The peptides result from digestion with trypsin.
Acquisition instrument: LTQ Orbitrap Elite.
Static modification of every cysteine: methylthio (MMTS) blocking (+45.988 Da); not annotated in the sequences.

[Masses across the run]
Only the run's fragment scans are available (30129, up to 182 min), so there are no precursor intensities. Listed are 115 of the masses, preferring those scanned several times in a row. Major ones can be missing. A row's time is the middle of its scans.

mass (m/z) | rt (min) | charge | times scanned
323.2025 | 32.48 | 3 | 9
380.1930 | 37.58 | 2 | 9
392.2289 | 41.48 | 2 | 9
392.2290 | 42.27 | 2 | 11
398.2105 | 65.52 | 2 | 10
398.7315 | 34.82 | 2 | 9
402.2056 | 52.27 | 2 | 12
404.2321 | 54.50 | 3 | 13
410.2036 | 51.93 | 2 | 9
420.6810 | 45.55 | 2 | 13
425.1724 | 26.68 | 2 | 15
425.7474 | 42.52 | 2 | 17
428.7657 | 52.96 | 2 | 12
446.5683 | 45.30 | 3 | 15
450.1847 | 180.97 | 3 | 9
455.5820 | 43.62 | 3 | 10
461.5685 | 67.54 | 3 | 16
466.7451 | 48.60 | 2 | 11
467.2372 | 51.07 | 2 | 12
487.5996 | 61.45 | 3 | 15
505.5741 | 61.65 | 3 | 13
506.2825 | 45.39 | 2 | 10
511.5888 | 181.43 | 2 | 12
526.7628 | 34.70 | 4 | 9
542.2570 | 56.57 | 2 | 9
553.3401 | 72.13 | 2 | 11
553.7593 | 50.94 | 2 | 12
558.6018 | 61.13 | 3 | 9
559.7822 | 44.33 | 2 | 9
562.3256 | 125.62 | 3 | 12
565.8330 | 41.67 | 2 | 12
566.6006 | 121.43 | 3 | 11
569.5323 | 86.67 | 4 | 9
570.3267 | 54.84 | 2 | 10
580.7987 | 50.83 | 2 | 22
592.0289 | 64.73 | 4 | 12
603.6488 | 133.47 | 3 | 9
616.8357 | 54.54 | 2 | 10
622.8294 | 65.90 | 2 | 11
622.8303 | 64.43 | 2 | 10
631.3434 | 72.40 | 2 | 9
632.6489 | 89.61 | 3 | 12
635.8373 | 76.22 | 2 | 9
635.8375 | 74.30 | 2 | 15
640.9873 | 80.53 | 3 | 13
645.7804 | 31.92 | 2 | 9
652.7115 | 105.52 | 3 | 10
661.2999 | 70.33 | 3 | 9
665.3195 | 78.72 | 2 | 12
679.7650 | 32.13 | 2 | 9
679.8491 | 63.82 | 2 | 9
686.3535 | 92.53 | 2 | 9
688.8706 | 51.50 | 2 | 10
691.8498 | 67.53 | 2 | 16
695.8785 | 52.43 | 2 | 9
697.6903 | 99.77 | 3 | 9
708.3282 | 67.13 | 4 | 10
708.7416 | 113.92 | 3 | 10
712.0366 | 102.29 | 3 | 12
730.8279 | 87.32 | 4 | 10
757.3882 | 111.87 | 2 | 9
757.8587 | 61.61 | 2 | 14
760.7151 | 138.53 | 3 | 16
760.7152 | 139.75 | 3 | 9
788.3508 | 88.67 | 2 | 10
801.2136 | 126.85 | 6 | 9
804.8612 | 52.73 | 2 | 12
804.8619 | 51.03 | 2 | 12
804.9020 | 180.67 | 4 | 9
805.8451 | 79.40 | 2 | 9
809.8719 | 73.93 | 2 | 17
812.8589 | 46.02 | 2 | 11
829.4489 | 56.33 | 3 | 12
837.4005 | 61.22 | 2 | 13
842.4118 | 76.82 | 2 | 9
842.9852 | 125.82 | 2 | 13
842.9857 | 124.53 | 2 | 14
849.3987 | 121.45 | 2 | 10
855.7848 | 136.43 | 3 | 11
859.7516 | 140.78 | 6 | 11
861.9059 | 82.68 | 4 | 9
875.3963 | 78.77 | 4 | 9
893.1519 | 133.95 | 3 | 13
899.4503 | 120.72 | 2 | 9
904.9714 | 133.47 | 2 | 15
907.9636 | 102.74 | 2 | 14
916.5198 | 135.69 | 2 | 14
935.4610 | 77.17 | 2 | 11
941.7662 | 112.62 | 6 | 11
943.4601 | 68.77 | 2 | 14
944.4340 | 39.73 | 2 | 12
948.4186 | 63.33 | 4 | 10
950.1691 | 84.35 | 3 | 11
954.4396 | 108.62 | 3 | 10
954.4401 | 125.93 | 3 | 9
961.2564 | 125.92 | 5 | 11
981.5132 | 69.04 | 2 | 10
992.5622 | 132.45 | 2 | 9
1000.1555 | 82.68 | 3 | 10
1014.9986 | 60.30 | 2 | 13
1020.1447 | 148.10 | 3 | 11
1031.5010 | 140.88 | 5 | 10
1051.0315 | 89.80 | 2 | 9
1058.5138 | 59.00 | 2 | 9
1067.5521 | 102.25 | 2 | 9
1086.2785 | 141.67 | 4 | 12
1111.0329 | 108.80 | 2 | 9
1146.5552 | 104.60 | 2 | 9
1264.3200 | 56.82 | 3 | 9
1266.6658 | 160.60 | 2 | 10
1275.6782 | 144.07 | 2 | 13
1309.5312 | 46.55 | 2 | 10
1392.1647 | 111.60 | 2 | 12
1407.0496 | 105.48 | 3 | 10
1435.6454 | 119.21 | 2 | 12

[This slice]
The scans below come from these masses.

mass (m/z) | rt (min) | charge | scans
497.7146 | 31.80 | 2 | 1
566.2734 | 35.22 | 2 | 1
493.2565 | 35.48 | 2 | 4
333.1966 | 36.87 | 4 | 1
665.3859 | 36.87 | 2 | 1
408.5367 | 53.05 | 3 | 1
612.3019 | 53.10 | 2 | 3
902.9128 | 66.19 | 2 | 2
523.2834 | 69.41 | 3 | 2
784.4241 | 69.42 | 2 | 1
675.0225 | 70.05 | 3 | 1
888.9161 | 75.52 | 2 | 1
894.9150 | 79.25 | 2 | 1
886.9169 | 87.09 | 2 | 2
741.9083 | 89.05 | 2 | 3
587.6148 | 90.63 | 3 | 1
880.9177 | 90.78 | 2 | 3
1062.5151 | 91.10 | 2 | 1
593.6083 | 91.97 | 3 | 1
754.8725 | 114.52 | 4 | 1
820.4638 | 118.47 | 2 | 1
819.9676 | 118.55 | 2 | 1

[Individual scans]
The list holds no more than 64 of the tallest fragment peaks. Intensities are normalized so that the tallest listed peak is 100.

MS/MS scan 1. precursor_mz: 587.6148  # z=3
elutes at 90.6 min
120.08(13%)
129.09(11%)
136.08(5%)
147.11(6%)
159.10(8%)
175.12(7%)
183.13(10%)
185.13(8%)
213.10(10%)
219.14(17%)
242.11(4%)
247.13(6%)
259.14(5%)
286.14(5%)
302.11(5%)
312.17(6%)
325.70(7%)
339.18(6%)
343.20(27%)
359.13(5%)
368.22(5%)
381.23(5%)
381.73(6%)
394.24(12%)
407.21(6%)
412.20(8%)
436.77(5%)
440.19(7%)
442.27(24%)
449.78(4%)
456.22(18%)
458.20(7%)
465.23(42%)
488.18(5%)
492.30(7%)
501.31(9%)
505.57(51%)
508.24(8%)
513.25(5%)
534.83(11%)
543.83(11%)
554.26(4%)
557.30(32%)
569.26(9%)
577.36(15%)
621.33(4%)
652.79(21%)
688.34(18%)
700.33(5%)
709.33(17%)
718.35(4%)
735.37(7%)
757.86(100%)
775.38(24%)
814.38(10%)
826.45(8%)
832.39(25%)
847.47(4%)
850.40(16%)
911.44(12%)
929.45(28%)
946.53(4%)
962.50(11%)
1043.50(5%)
Putative peptide: EW[+3.9949]GVEINPGSMDVPAR (high)
Explained peaks: 175.12: y1, 242.11: internal PGS, 286.14: internal GVE, 302.11: b2-H2O, 343.20: y3, 359.13: b3-H2O, 442.27: y4, 456.22: y9-H2O^2, 458.20: b4-H2O, 465.23: y9^2, 488.18: internal PGSMD, 513.25: y10-H2O^2, 557.30: y5, 688.34: y6, 700.33: b6-H2O, 718.35: b6, 775.38: y7, 814.38: b7-H2O, 832.39: b7, 911.44: b8-H2O, 929.45: b8, 1043.50: y10

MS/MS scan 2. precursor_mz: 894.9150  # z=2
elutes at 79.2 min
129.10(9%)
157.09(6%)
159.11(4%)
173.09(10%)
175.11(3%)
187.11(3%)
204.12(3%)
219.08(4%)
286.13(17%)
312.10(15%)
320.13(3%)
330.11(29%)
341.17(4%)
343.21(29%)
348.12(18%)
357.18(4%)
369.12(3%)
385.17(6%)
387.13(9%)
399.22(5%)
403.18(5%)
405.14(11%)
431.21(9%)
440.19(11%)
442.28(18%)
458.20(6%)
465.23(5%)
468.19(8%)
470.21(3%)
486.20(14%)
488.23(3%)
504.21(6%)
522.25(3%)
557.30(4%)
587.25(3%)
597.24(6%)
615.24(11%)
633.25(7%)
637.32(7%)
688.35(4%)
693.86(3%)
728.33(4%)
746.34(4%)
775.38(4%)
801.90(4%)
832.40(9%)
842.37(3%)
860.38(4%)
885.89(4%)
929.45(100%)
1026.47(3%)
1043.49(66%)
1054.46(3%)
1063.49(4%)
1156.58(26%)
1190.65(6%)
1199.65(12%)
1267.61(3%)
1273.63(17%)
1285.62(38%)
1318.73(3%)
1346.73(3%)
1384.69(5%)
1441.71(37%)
Compared with scan 1, this peptide measures about 27.99 Da heavier. Shared peaks include that scan's y3, y4, y5, y6, y7, y9^2 and y10. Shifted by that mass: that scan's b6 to 746.34, b7 to 860.38.
Putative peptide: EW[+31.9898]GVEINPGSMDVPAR (high)
Explained peaks: 330.11: b2-H2O, 343.21: y3, 348.12: b2, 357.18: internal EIN, 387.13: b3-H2O, 405.14: b3, 442.28: y4, 465.23: y9^2, 486.20: b4-H2O, 504.21: b4, 522.25: y10^2, 557.30: y5, 587.25: internal PGSMDV, 615.24: b5-H2O, 633.25: b5, 688.35: y6, 728.33: b6-H2O, 746.34: b6, 775.38: y7, 832.40: y8, 842.37: b7-H2O, 860.38: b7, 929.45: y9, 1026.47: y10-NH3, 1043.49: y10, 1156.58: y11, 1267.61: y12-H2O, 1285.62: y12, 1384.69: y13, 1441.71: y14

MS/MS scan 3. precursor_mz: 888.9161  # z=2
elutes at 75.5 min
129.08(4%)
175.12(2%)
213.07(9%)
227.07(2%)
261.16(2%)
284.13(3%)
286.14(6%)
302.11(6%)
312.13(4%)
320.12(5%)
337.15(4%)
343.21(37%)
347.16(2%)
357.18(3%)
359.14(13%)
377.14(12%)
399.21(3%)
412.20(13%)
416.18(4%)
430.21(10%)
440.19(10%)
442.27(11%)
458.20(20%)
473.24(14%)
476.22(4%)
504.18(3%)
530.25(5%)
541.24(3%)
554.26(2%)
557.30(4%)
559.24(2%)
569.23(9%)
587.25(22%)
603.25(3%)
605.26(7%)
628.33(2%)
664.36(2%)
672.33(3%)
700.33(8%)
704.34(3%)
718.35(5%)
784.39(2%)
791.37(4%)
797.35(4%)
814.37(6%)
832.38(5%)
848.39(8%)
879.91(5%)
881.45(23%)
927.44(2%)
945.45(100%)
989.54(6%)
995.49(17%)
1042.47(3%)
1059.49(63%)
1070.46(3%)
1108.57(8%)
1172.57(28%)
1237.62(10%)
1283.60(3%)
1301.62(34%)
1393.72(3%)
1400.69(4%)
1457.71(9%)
Relative to scan 1, this peptide measures about 16.00 Da heavier. Recurring here: that scan's b6, b7, y1, y3 and y5. Shifted by that mass: that scan's y6 to 704.34, y7 to 791.37, y10 to 1059.49.
Putative peptide: EW[+3.9949]GVEINPGSM[+15.9949]DVPAR (high)
Explained peaks: 175.12: y1, 302.11: b2-H2O, 320.12: b2, 343.21: y3, 357.18: internal EIN, 359.14: b3-H2O, 377.14: b3, 458.20: b4-H2O, 476.22: b4, 530.25: y10^2, 557.30: y5, 587.25: b5-H2O, 603.25: internal PGSM[+15.9949]DV, 605.26: b5, 700.33: b6-H2O, 704.34: y6, 718.35: b6, 784.39: y8-CH4SO, 791.37: y7, 814.37: b7-H2O, 832.38: b7, 848.39: y8, 879.91: precursor-H2O^2, 881.45: y9-CH4SO, 927.44: y9-H2O, 945.45: y9, 995.49: y10-CH4SO, 1042.47: y10-NH3, 1059.49: y10, 1108.57: y11-CH4SO, 1172.57: y11, 1237.62: y12-CH4SO, 1283.60: y12-H2O, 1301.62: y12, 1400.69: y13, 1457.71: y14

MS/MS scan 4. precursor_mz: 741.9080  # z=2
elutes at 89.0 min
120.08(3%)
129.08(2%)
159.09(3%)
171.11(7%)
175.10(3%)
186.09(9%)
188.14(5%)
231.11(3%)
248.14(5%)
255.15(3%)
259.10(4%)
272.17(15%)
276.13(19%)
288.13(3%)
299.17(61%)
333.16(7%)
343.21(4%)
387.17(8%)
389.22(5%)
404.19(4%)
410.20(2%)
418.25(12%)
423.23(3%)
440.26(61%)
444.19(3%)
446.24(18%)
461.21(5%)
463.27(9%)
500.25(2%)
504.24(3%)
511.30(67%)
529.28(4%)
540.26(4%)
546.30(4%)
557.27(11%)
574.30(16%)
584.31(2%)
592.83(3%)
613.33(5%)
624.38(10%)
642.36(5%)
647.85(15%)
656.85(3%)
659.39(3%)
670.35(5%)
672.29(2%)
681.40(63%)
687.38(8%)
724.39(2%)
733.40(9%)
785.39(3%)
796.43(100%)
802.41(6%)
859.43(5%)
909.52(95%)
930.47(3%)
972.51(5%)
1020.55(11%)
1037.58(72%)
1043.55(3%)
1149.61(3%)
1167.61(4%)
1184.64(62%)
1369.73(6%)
Putative peptide: LGQFQLDGIAPAPR (very high)
Explained peaks: 120.08: imm F, 171.11: b2, 186.09: internal GQ, 248.14: internal QF-CO, 255.15: y2-NH3, 272.17: y2, 276.13: internal QF, 299.17: b3, 333.16: internal GQF, 343.21: y3, 389.22: internal FQL, 404.19: internal QFQ, 418.25: a4, 423.23: y4-NH3, 440.26: y4, 446.24: b4, 461.21: internal GQFQ, 504.24: internal FQLD, 511.30: y5, 546.30: a5, 557.27: b5-NH3, 574.30: b5, 584.31: y11-NH3^2, 592.83: y11^2, 624.38: y6, 647.85: y12-H2O^2, 656.85: y12^2, 659.39: a6, 670.35: b6-NH3, 681.40: y7, 687.38: b6, 733.40: precursor-NH3^2, 785.39: b7-NH3, 796.43: y8, 802.41: b7, 859.43: b8, 909.52: y9, 972.51: b9, 1020.55: y10-NH3, 1037.58: y10, 1043.55: b10, 1167.61: y11-NH3, 1184.64: y11, 1369.73: y13

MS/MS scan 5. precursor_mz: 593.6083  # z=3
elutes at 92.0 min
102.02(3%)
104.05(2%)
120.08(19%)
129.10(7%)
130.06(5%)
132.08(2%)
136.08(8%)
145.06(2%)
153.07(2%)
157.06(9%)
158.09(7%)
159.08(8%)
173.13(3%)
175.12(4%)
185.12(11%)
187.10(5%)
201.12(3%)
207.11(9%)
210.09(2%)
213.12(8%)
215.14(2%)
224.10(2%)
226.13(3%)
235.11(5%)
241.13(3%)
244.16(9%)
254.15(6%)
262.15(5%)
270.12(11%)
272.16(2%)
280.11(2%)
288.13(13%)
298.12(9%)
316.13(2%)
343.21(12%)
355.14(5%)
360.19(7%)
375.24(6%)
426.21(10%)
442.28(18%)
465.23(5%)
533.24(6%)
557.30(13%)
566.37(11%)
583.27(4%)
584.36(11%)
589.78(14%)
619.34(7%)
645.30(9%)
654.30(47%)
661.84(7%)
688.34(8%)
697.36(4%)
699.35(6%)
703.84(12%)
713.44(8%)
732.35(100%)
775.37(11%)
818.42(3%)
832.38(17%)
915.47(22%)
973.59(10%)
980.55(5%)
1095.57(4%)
Putative peptide: unassigned

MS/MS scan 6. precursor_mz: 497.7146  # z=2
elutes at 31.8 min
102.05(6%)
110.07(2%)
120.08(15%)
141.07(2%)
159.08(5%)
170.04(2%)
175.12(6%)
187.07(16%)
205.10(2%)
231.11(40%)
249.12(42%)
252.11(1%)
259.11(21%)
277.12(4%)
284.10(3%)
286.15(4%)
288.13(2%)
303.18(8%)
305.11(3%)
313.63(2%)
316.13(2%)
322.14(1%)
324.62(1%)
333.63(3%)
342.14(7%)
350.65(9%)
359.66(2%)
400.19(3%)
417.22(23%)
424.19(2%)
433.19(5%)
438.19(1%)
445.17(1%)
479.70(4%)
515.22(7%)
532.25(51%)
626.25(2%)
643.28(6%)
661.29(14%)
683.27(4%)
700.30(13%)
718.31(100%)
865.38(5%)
Putative peptide: EFGEDNQR (very high)
Explained peaks: 102.05: a1, 120.08: imm F, 159.08: internal GE-CO, 175.12: y1, 187.07: internal GE, 205.10: internal FG, 249.12: a2, 259.11: b2-H2O, 277.12: b2, 286.15: y2-NH3, 303.18: y2, 316.13: b3-H2O, 322.14: y5-H2O^2, 350.65: y6-H2O^2, 359.66: y6^2, 400.19: y3-NH3, 417.22: y3, 424.19: y7-H2O^2, 433.19: y7^2, 445.17: b4-H2O, 515.22: y4-NH3, 532.25: y4, 643.28: y5-H2O, 661.29: y5, 700.30: y6-H2O, 718.31: y6, 865.38: y7

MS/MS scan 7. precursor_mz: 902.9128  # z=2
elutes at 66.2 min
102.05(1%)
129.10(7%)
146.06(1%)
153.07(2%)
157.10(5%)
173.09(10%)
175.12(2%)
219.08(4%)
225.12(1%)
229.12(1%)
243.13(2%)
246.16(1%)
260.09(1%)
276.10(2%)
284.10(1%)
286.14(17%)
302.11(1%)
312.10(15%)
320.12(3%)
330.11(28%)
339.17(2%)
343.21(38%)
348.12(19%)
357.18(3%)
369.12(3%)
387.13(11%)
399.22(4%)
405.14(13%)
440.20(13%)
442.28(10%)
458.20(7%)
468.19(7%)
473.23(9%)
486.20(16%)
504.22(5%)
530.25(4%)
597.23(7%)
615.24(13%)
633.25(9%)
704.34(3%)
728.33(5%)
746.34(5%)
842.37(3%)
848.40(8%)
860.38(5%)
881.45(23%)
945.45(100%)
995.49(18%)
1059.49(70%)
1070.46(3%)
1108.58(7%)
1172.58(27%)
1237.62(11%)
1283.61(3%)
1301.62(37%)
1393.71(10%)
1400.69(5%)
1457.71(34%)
Compared with scan 2, the neutral mass is about 16.00 Da heavier. The peaks in common include that scan's b2, b3, b5, b6, b7, y3 and y4. Shifted by that mass, divided by the ion's charge: that scan's y6 to 704.34, y8 to 848.40, y9 to 945.45, y9^2 to 473.23, y10 to 1059.49.
Putative peptide: EW[+31.9898]GVEINPGSM[+15.9949]DVPAR (high)
Explained peaks: 102.05: a1, 129.10: internal GV-CO, 157.10: internal GV, 175.12: y1, 225.12: internal EI-H2O, 229.12: internal VE, 243.13: internal EI, 246.16: y2, 276.10: internal W[+31.9898]G, 320.12: a2, 330.11: b2-H2O, 343.21: y3, 348.12: b2, 387.13: b3-H2O, 399.22: internal GVEI, 405.14: b3, 442.28: y4, 473.23: y9^2, 486.20: b4-H2O, 530.25: y10^2, 615.24: b5-H2O, 633.25: b5, 704.34: y6, 728.33: b6-H2O, 746.34: b6, 842.37: b7-H2O, 848.40: y8, 860.38: b7, 881.45: y9-CH4SO, 945.45: y9, 995.49: y10-CH4SO, 1059.49: y10, 1108.58: y11-CH4SO, 1172.58: y11, 1237.62: y12-CH4SO, 1283.61: y12-H2O, 1301.62: y12, 1393.71: y14-CH4SO, 1400.69: y13, 1457.71: y14

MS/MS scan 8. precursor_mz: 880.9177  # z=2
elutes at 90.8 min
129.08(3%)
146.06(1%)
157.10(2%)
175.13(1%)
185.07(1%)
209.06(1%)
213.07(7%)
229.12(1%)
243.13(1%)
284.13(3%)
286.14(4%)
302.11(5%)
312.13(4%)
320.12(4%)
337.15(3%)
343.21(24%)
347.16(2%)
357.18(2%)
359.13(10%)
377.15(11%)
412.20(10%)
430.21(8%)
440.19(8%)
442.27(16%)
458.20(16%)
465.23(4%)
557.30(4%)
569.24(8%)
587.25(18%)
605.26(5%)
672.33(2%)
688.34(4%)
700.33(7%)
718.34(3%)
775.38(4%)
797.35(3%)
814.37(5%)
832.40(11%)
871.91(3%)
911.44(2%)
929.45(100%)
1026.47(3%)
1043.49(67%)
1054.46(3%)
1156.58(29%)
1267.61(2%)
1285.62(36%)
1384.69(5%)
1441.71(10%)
The same neutral mass as scan 1, in a different charge state and at about the same time. Shared peaks include that scan's b6, y3, y5, y6, y7, y9^2 and y10.
Putative peptide: EW[+3.9949]GVEINPGSMDVPAR (high)
Explained peaks: 157.10: internal GV, 229.12: internal VE, 243.13: internal EI, 286.14: internal GVE, 302.11: b2-H2O, 320.12: b2, 343.21: y3, 357.18: internal EIN, 359.13: b3-H2O, 377.15: b3, 458.20: b4-H2O, 465.23: y9^2, 557.30: y5, 587.25: b5-H2O, 605.26: b5, 688.34: y6, 700.33: b6-H2O, 718.34: b6, 775.38: y7, 814.37: b7-H2O, 871.91: precursor-H2O^2, 911.44: b8-H2O, 1026.47: y10-NH3, 1043.49: y10, 1156.58: y11, 1267.61: y12-H2O, 1285.62: y12, 1384.69: y13, 1441.71: y14

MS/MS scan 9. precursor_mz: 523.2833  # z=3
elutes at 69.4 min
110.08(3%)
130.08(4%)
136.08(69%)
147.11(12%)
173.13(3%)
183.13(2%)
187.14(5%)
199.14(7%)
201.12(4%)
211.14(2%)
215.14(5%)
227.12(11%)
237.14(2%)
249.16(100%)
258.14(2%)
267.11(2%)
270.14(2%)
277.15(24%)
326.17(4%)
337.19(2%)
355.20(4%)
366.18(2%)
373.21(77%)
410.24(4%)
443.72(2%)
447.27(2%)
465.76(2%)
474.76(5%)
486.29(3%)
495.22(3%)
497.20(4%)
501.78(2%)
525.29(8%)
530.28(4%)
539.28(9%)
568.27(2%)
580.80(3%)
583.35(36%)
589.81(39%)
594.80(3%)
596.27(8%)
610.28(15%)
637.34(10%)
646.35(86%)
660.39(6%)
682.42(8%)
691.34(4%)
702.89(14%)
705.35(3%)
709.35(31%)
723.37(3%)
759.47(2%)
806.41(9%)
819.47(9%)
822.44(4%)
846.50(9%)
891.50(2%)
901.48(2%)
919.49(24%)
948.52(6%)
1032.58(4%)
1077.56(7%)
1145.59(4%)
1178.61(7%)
Putative peptide: YILTEEHVPIPEK (very high)
Explained peaks: 130.08: y1-NH3, 136.08: imm Y, 211.14: internal PI, 215.14: internal LT, 237.14: internal HV, 249.16: a2, 258.14: y2-H2O, 267.11: internal EH, 277.15: b2, 355.20: y3-H2O, 366.18: internal EHV, 373.21: y3, 410.24: y7^2, 443.72: b7^2, 447.27: internal HVPI, 465.76: y8-H2O^2, 474.76: y8^2, 486.29: y4, 495.22: internal EEHV, 530.28: y9-H2O^2, 539.28: y9^2, 580.80: y10-H2O^2, 583.35: y5, 589.81: y10^2, 637.34: y11-H2O^2, 646.35: y11^2, 702.89: y12^2, 819.47: y7, 948.52: y8, 1077.56: y9, 1178.61: y10

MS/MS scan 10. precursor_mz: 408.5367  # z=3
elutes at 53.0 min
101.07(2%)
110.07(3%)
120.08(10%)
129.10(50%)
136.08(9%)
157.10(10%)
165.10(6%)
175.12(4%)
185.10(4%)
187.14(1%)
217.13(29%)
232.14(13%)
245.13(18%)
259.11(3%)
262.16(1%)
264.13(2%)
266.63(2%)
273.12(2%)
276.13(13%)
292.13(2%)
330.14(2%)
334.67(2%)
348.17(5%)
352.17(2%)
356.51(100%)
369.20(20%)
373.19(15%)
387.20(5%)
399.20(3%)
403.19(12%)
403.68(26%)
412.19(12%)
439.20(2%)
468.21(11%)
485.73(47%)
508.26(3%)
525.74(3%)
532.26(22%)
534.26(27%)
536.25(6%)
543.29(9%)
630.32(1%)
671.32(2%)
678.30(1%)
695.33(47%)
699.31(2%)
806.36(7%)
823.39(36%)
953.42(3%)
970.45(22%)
Putative peptide: GVPFQYYHGR (very high)
Explained peaks: 101.07: imm Q, 110.07: imm H, 120.08: imm F, 129.10: a2, 136.08: imm Y, 157.10: b2, 175.12: y1, 185.10: y3^2, 217.13: internal PF-CO, 232.14: y2, 245.13: internal PF, 264.13: internal QY-CO, 266.63: y4^2, 276.13: internal FQ, 292.13: internal QY, 348.17: y5^2, 352.17: y3-NH3, 356.51: y8^3, 369.20: y3, 373.19: internal PFQ, 403.68: y6-NH3^2, 412.19: y6^2, 439.20: internal FQY, 485.73: y7^2, 525.74: y8-NH3^2, 532.26: y4, 534.26: y8^2, 536.25: internal PFQY, 678.30: y5-NH3, 695.33: y5, 699.31: internal PFQYY, 806.36: y6-NH3, 823.39: y6, 953.42: y7-NH3, 970.45: y7

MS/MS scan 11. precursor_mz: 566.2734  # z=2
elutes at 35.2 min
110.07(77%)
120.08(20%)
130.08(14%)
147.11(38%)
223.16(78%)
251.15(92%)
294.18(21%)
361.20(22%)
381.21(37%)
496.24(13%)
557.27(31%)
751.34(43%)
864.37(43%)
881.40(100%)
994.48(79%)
Putative peptide: HLQQEDSFK (very high)
Explained peaks: 110.07: imm H, 120.08: imm F, 147.11: y1, 223.16: a2, 251.15: b2, 294.18: y2, 361.20: b3-H2O, 381.21: y3, 496.24: y4, 557.27: precursor-H2O^2, 751.34: b6, 864.37: y7-NH3, 881.40: y7, 994.48: y8

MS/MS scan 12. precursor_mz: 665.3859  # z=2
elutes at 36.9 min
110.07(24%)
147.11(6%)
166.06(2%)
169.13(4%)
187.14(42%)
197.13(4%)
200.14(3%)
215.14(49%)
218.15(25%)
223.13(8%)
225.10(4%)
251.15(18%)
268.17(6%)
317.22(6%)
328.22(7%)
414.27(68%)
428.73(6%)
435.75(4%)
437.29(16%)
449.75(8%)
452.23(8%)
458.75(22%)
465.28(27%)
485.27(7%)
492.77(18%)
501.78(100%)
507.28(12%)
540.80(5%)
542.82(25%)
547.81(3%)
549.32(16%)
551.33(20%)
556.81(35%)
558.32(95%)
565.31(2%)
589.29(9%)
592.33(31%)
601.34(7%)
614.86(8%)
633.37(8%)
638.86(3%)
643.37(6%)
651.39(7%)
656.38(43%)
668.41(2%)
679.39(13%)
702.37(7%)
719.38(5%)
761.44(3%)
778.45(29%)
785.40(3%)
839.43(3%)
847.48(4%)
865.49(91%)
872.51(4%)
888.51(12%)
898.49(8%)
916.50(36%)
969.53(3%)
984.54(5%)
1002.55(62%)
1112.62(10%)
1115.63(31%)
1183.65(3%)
Putative peptide: TILHSVQHPVAK (moderate); alternatively TILHSVQHPAVK (very low)
The peaks leave doubt about the order of one residue pair.
Explained peaks for the first candidate: 110.07: imm H, 147.11: y1, 187.14: a2, 197.13: b2-H2O, 200.14: y2-H2O, 215.14: b2, 218.15: y2, 225.10: internal HS, 268.17: internal PVA, 317.22: y3, 328.22: b3, 414.27: y4, 437.29: a4, 449.75: b8-H2O^2, 452.23: internal HSVQ, 458.75: b8^2, 465.28: b4, 492.77: y9-H2O^2, 501.78: y9^2, 507.28: b9^2, 547.81: b10-H2O^2, 549.32: y10-H2O^2, 551.33: y5, 556.81: b10^2, 558.32: y10^2, 592.33: b11^2, 614.86: y11^2, 633.37: b6-H2O, 651.39: b6, 656.38: precursor-H2O^2, 679.39: y6, 761.44: b7-H2O, 778.45: y7, 847.48: y8-H2O, 865.49: y8, 888.51: a8, 898.49: b8-H2O, 916.50: b8, 984.54: y9-H2O, 1002.55: y9, 1112.62: b10, 1115.63: y10, 1183.65: b11

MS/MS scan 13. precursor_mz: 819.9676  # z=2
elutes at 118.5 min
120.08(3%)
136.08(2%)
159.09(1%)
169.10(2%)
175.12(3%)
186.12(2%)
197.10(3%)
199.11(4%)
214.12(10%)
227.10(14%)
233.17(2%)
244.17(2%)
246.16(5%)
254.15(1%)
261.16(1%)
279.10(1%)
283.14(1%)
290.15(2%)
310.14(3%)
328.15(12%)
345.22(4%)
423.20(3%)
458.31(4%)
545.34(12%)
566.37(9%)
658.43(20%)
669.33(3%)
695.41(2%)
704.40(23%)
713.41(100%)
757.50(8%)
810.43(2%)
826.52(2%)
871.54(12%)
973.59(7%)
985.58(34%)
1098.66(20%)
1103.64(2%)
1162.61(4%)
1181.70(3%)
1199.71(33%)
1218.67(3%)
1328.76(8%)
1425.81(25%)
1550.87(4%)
Putative peptide: VNPETLNNVLSLVAR (high)
Explained peaks: 175.12: y1, 186.12: a2, 199.11: internal PE-CO, 214.12: b2, 227.10: internal PE, 246.16: y2, 310.14: internal PET-H2O, 328.15: internal PET, 345.22: y3, 458.31: y4, 545.34: y5, 658.43: y6, 704.40: y13-H2O^2, 713.41: y13^2, 757.50: y7, 871.54: y8, 985.58: y9, 1098.66: y10, 1181.70: y11-H2O, 1199.71: y11, 1328.76: y12, 1425.81: y13

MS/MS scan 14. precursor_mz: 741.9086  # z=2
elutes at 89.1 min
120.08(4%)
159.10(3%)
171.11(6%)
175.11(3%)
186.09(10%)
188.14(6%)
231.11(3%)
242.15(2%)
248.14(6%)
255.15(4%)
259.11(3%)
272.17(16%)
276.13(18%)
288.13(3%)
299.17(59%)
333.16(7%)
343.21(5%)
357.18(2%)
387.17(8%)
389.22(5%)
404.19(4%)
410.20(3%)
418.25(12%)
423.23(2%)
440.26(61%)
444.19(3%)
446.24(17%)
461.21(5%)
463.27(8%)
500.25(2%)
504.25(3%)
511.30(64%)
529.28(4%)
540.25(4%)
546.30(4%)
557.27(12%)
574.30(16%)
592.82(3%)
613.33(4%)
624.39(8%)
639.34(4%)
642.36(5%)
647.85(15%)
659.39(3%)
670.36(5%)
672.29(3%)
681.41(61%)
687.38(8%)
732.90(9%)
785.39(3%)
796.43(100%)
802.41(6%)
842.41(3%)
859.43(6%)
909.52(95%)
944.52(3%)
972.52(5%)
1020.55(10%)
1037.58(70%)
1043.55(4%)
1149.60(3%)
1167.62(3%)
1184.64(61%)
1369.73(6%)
Same precursor as scan 4 and at about the same time. Shared peaks include that scan's y6, y7, y8, y9, y10, y11, y11^2 and y13.
Putative peptide: LGQFQLDGIAPAPR (very high)
Explained peaks: 120.08: imm F, 171.11: b2, 186.09: internal GQ, 242.15: internal QL, 248.14: internal QF-CO, 255.15: y2-NH3, 272.17: y2, 276.13: internal QF, 299.17: b3, 333.16: internal GQF, 343.21: y3, 357.18: internal QLD, 389.22: internal FQL, 404.19: internal QFQ, 418.25: a4, 423.23: y4-NH3, 440.26: y4, 446.24: b4, 461.21: internal GQFQ, 504.25: internal FQLD, 511.30: y5, 546.30: a5, 557.27: b5-NH3, 574.30: b5, 592.82: y11^2, 624.39: y6, 647.85: y12-H2O^2, 659.39: a6, 670.36: b6-NH3, 681.41: y7, 687.38: b6, 732.90: precursor-H2O^2, 785.39: b7-NH3, 796.43: y8, 802.41: b7, 842.41: b8-NH3, 859.43: b8, 909.52: y9, 944.52: a9, 972.52: b9, 1020.55: y10-NH3, 1037.58: y10, 1043.55: b10, 1167.62: y11-NH3, 1184.64: y11, 1369.73: y13

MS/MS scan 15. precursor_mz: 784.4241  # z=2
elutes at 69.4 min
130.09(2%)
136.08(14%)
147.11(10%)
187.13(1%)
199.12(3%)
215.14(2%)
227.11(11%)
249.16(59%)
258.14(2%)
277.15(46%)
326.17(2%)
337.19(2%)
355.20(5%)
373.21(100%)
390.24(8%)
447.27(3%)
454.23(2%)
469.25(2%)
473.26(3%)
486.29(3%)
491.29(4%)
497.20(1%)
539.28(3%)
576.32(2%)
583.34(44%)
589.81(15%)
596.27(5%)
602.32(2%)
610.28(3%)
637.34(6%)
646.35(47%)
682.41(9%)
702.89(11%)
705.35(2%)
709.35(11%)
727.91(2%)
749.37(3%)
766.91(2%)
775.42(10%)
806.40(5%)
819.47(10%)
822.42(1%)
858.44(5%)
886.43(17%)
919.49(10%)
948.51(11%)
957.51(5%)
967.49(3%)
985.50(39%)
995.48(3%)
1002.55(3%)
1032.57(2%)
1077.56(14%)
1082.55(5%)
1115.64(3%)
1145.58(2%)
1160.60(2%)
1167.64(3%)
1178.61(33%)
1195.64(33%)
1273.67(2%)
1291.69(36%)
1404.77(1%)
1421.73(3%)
Same neutral mass as scan 9, at another charge and at about the same time. Shared peaks include that scan's y7, y8, y9, y9^2, y10, y10^2, y11^2 and y12^2.
Putative peptide: YILTEEHVPIPEK (very high)
Explained peaks: 130.09: y1-NH3, 136.08: imm Y, 147.11: y1, 249.16: a2, 258.14: y2-H2O, 277.15: b2, 355.20: y3-H2O, 373.21: y3, 390.24: b3, 447.27: internal HVPI, 486.29: y4, 491.29: b4, 497.20: internal TEEH, 539.28: y9^2, 583.34: y5, 589.81: y10^2, 602.32: b5-H2O, 637.34: y11-H2O^2, 646.35: y11^2, 682.41: y6, 702.89: y12^2, 749.37: b6, 775.42: precursor-H2O^2, 819.47: y7, 858.44: a7, 886.43: b7, 948.51: y8, 957.51: a8, 967.49: b8-H2O, 985.50: b8, 1077.56: y9, 1082.55: b9, 1160.60: y10-H2O, 1167.64: a10, 1178.61: y10, 1195.64: b10, 1273.67: y11-H2O, 1291.69: y11, 1404.77: y12, 1421.73: b12

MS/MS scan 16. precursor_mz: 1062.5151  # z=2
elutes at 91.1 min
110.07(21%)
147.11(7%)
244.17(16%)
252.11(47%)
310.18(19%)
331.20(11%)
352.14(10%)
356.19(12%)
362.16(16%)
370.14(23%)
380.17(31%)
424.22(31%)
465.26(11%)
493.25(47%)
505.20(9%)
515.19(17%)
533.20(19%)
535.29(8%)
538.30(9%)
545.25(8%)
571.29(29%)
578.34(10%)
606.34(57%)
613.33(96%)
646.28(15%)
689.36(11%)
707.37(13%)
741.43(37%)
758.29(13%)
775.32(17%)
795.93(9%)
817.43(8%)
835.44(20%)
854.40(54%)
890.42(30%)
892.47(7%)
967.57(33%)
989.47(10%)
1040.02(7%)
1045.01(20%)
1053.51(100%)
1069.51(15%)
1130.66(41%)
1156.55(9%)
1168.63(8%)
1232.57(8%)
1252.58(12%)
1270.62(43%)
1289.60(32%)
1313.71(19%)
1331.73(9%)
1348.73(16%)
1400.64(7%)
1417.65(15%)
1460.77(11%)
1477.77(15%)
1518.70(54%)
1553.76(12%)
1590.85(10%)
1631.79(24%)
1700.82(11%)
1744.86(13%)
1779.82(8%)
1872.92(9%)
Putative peptide: HNQLITQGYTNPWFNYK (very high)
Explained peaks: 110.07: imm H, 147.11: y1, 252.11: b2, 310.18: y2, 356.19: internal NQL, 362.16: b3-H2O, 380.17: b3, 424.22: y3, 465.26: a4, 493.25: b4, 545.25: internal NPWF, 571.29: y4, 578.34: a5, 606.34: b5, 689.36: b6-H2O, 707.37: b6, 817.43: b7-H2O, 835.44: b7, 892.47: b8, 989.47: b16^2, 1053.51: precursor-H2O^2, 1069.51: y8, 1232.57: y9, 1270.62: b11, 1289.60: y10, 1400.64: y11-NH3, 1417.65: y11, 1518.70: y12, 1553.76: b13, 1631.79: y13, 1700.82: b14, 1744.86: y14, 1872.92: y15

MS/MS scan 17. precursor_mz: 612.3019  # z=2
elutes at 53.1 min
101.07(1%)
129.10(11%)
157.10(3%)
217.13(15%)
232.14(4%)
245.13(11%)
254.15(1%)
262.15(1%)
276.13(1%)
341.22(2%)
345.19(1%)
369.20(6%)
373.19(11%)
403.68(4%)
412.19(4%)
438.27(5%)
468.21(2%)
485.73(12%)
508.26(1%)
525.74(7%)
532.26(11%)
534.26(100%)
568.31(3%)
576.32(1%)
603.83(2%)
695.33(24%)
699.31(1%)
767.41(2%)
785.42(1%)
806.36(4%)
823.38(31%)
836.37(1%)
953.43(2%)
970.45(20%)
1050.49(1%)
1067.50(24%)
The same neutral mass as scan 10, in a different charge state and at about the same time. The peaks in common include scan 10's y3, y4, y5, y6, y6^2, y7, y7^2 and y8^2.
Putative peptide: GVPFQYYHGR (very high)
Explained peaks: 101.07: imm Q, 129.10: a2, 157.10: b2, 217.13: internal PF-CO, 232.14: y2, 245.13: internal PF, 254.15: b3, 276.13: internal FQ, 369.20: y3, 373.19: internal PFQ, 403.68: y6-NH3^2, 412.19: y6^2, 485.73: y7^2, 525.74: y8-NH3^2, 532.26: y4, 534.26: y8^2, 695.33: y5, 699.31: internal PFQYY, 806.36: y6-NH3, 823.38: y6, 836.37: internal PFQYYH, 953.43: y7-NH3, 970.45: y7, 1067.50: y8

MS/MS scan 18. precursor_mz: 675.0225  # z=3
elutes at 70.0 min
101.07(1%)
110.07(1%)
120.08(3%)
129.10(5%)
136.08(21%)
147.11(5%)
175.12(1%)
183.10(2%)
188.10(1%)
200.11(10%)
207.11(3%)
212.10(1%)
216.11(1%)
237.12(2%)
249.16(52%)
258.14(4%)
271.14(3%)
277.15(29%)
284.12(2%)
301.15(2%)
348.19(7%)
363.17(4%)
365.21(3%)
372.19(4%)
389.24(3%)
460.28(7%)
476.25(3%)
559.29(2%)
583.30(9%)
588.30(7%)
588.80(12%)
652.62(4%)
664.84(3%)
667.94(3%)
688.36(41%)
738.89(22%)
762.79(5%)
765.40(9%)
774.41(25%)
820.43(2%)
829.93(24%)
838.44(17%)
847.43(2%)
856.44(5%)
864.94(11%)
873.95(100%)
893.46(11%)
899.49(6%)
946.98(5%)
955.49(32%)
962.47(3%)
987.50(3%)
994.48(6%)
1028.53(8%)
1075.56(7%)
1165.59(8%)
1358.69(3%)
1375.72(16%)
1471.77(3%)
Putative peptide: IYAQATPLHENLPDAIEK (very high)
Explained peaks: 101.07: imm Q, 110.07: imm H, 129.10: y1-H2O, 136.08: imm Y, 147.11: y1, 249.16: a2, 258.14: y2-H2O, 271.14: internal AQA, 277.15: b2, 284.12: internal PDA, 301.15: internal QAT, 348.19: b3, 363.17: internal YAQ, 372.19: internal AQAT, 389.24: y3, 460.28: y4, 476.25: b4, 559.29: y15^3, 583.30: y10^2, 688.36: y12^2, 738.89: y13^2, 765.40: y14-H2O^2, 774.41: y14^2, 829.93: y15-NH3^2, 838.44: y15^2, 864.94: y16-H2O^2, 873.95: y16^2, 899.49: y8, 946.98: y17-NH3^2, 955.49: y17^2, 1028.53: y9, 1165.59: y10, 1358.69: y12-NH3, 1375.72: y12

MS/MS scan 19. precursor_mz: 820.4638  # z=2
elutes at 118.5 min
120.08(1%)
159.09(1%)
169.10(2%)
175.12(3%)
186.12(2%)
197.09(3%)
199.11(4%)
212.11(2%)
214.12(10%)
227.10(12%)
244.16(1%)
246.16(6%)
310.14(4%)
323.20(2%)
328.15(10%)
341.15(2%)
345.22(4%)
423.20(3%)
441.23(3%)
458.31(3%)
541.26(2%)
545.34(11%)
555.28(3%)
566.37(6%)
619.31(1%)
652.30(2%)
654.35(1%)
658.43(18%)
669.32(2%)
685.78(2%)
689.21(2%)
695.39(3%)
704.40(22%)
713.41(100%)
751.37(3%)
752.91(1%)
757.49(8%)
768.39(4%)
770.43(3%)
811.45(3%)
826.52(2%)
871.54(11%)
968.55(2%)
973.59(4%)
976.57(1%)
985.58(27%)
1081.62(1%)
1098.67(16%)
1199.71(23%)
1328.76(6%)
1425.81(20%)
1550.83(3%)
Putative peptide: VNPETLNNVLSLVAR with an M+1 precursor (very high)
Explained peaks: 175.12: y1, 186.12: a2, 197.09: b2-NH3, 199.11: internal PE-CO, 214.12: b2, 227.10: internal PE, 246.16: y2, 310.14: internal PET-H2O, 328.15: internal PET, 345.22: y3, 441.23: internal PETL, 458.31: y4, 541.26: b5, 545.34: y5, 555.28: internal PETLN, 654.35: b6, 658.43: y6, 669.32: internal PETLNN, 704.40: y13-H2O^2, 713.41: y13^2, 751.37: b7-NH3, 757.49: y7, 768.39: b7, 770.43: y14^2, 811.45: precursor-NH3^2, 871.54: y8, 968.55: y9-NH3, 985.58: y9, 1098.67: y10, 1199.71: y11, 1328.76: y12, 1425.81: y13

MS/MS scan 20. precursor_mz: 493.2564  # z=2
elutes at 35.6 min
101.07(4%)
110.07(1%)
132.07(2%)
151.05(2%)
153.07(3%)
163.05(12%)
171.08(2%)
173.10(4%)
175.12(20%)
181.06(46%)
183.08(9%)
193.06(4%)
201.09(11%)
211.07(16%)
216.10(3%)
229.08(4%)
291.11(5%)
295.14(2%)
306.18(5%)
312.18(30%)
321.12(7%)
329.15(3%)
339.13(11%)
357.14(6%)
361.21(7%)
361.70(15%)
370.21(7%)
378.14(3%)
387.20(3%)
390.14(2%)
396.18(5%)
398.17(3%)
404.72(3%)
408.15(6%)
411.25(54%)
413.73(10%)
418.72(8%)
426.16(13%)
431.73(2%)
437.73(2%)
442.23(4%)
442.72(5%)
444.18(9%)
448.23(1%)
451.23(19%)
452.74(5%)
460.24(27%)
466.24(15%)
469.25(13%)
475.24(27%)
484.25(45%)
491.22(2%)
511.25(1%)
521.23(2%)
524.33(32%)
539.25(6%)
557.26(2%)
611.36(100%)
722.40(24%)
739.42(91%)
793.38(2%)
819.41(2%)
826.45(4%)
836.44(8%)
Putative peptide: none found

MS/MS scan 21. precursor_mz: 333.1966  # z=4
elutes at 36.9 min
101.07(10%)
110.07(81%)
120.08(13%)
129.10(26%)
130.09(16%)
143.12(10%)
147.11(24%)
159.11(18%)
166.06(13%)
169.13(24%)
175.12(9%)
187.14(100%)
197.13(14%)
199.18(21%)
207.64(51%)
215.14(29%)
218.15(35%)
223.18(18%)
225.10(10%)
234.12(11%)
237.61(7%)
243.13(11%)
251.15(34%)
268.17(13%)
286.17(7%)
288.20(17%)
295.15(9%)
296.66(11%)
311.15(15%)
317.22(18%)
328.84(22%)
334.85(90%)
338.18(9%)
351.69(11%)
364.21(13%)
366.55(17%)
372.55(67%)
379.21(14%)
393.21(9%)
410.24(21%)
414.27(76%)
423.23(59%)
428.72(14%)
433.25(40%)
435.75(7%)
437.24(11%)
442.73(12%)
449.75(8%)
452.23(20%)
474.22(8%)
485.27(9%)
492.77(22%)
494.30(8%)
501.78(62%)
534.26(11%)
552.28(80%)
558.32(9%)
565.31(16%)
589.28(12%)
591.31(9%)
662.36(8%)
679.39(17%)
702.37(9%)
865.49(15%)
Putative peptide: TILHSVQHPAVK (very high)
Explained peaks: 101.07: imm Q, 110.07: imm H, 129.10: y1-H2O, 130.09: y1-NH3, 147.11: y1, 159.11: y3^2, 187.14: a2, 197.13: b2-H2O, 207.64: y4^2, 215.14: b2, 251.15: internal LH, 268.17: internal PAV, 317.22: y3, 334.85: y9^3, 338.18: internal LHS, 372.55: y10^3, 410.24: y11^3, 414.27: y4, 433.25: y8^2, 449.75: b8-H2O^2, 452.23: internal HSVQ, 492.77: y9-H2O^2, 501.78: y9^2, 558.32: y10^2, 662.36: y6-NH3, 679.39: y6, 865.49: y8

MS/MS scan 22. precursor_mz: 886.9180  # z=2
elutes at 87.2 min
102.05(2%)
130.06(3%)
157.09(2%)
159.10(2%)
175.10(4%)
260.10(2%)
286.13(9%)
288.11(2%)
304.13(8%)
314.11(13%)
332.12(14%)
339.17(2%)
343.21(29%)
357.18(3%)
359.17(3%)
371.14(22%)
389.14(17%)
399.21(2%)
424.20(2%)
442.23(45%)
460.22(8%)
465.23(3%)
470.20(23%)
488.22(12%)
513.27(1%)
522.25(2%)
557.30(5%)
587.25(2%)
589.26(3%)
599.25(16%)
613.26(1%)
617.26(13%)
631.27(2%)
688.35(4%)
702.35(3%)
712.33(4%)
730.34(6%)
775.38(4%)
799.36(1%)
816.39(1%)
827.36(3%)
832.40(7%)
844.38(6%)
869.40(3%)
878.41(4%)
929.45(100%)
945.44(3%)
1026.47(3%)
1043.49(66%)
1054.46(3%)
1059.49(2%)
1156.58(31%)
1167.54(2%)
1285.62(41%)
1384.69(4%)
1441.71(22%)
Compared with scan 1, this peptide measures about 12.00 Da heavier. Recurring here: that scan's y3, y5, y6, y7, y9^2 and y10. Shifted by that mass: scan 1's b6 to 730.34, b7 to 844.38.
Putative peptide: EW[+15.9949]GVEINPGSMDVPAR (moderate)
Explained peaks: 102.05: a1, 260.10: internal W[+15.9949]G, 304.13: a2, 314.11: b2-H2O, 332.12: b2, 339.17: internal EIN-H2O, 343.21: y3, 357.18: internal EIN, 359.17: internal W[+15.9949]GV, 371.14: b3-H2O, 389.14: b3, 460.22: a4, 465.23: y9^2, 470.20: b4-H2O, 488.22: b4, 522.25: y10^2, 557.30: y5, 587.25: internal PGSMDV, 589.26: a5, 599.25: b5-H2O, 617.26: b5, 688.35: y6, 702.35: a6, 712.33: b6-H2O, 730.34: b6, 775.38: y7, 816.39: a7, 827.36: b7-NH3, 832.40: y8, 844.38: b7, 878.41: precursor-NH3^2, 929.45: y9, 1026.47: y10-NH3, 1043.49: y10, 1156.58: y11, 1285.62: y12, 1384.69: y13, 1441.71: y14

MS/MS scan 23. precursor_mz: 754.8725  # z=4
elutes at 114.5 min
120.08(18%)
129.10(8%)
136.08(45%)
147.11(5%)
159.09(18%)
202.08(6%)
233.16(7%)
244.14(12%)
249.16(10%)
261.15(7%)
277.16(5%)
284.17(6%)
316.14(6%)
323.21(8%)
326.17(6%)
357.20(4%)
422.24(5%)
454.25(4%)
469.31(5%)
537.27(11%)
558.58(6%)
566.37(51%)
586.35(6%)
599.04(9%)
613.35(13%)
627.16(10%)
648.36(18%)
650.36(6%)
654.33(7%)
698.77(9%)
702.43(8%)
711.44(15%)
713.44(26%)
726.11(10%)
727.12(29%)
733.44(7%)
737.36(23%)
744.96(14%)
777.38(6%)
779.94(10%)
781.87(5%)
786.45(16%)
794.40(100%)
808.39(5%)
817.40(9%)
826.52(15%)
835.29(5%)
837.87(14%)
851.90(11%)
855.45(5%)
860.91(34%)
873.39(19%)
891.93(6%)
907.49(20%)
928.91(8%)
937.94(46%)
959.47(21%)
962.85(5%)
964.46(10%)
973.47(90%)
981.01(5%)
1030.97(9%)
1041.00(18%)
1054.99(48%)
Putative peptide: YPAFNGQFQSVVHSASPGAYIGSIDQFK with an M+1 precursor (high)
Explained peaks: 120.08: imm F, 136.08: imm Y, 147.11: y1, 422.24: y3, 454.25: y8^2, 537.27: y4, 650.36: y5, 777.38: y7-NH3, 781.87: b14^2, 794.40: y7, 808.39: b15-H2O^2, 817.40: b15^2, 851.90: b16-H2O^2, 860.91: b16^2, 907.49: y8, 937.94: b18^2, 964.46: b19-H2O^2, 973.47: b19^2, 1054.99: b20^2

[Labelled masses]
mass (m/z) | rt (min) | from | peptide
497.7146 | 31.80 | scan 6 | EFGEDNQR
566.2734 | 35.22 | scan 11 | HLQQEDSFK
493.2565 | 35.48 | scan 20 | unknown
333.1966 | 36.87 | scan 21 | TILHSVQHPAVK
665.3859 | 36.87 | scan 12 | TILHSVQHPVAK (uncertain)
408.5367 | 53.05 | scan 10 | GVPFQYYHGR
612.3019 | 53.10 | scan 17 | GVPFQYYHGR
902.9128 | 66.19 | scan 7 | EW[+31.9898]GVEINPGSM[+15.9949]DVPAR
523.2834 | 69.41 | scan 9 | YILTEEHVPIPEK
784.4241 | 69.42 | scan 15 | YILTEEHVPIPEK
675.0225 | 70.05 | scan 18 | IYAQATPLHENLPDAIEK
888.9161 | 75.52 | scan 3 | EW[+3.9949]GVEINPGSM[+15.9949]DVPAR
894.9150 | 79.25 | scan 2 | EW[+31.9898]GVEINPGSMDVPAR
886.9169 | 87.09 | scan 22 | EW[+15.9949]GVEINPGSMDVPAR (uncertain)
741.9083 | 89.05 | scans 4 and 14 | LGQFQLDGIAPAPR
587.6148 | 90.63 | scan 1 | EW[+3.9949]GVEINPGSMDVPAR
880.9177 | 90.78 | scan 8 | EW[+3.9949]GVEINPGSMDVPAR
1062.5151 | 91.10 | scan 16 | HNQLITQGYTNPWFNYK
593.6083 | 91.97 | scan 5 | unknown
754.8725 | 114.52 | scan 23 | YPAFNGQFQSVVHSASPGAYIGSIDQFK with an M+1 precursor
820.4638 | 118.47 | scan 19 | VNPETLNNVLSLVAR with an M+1 precursor
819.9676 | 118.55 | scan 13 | VNPETLNNVLSLVAR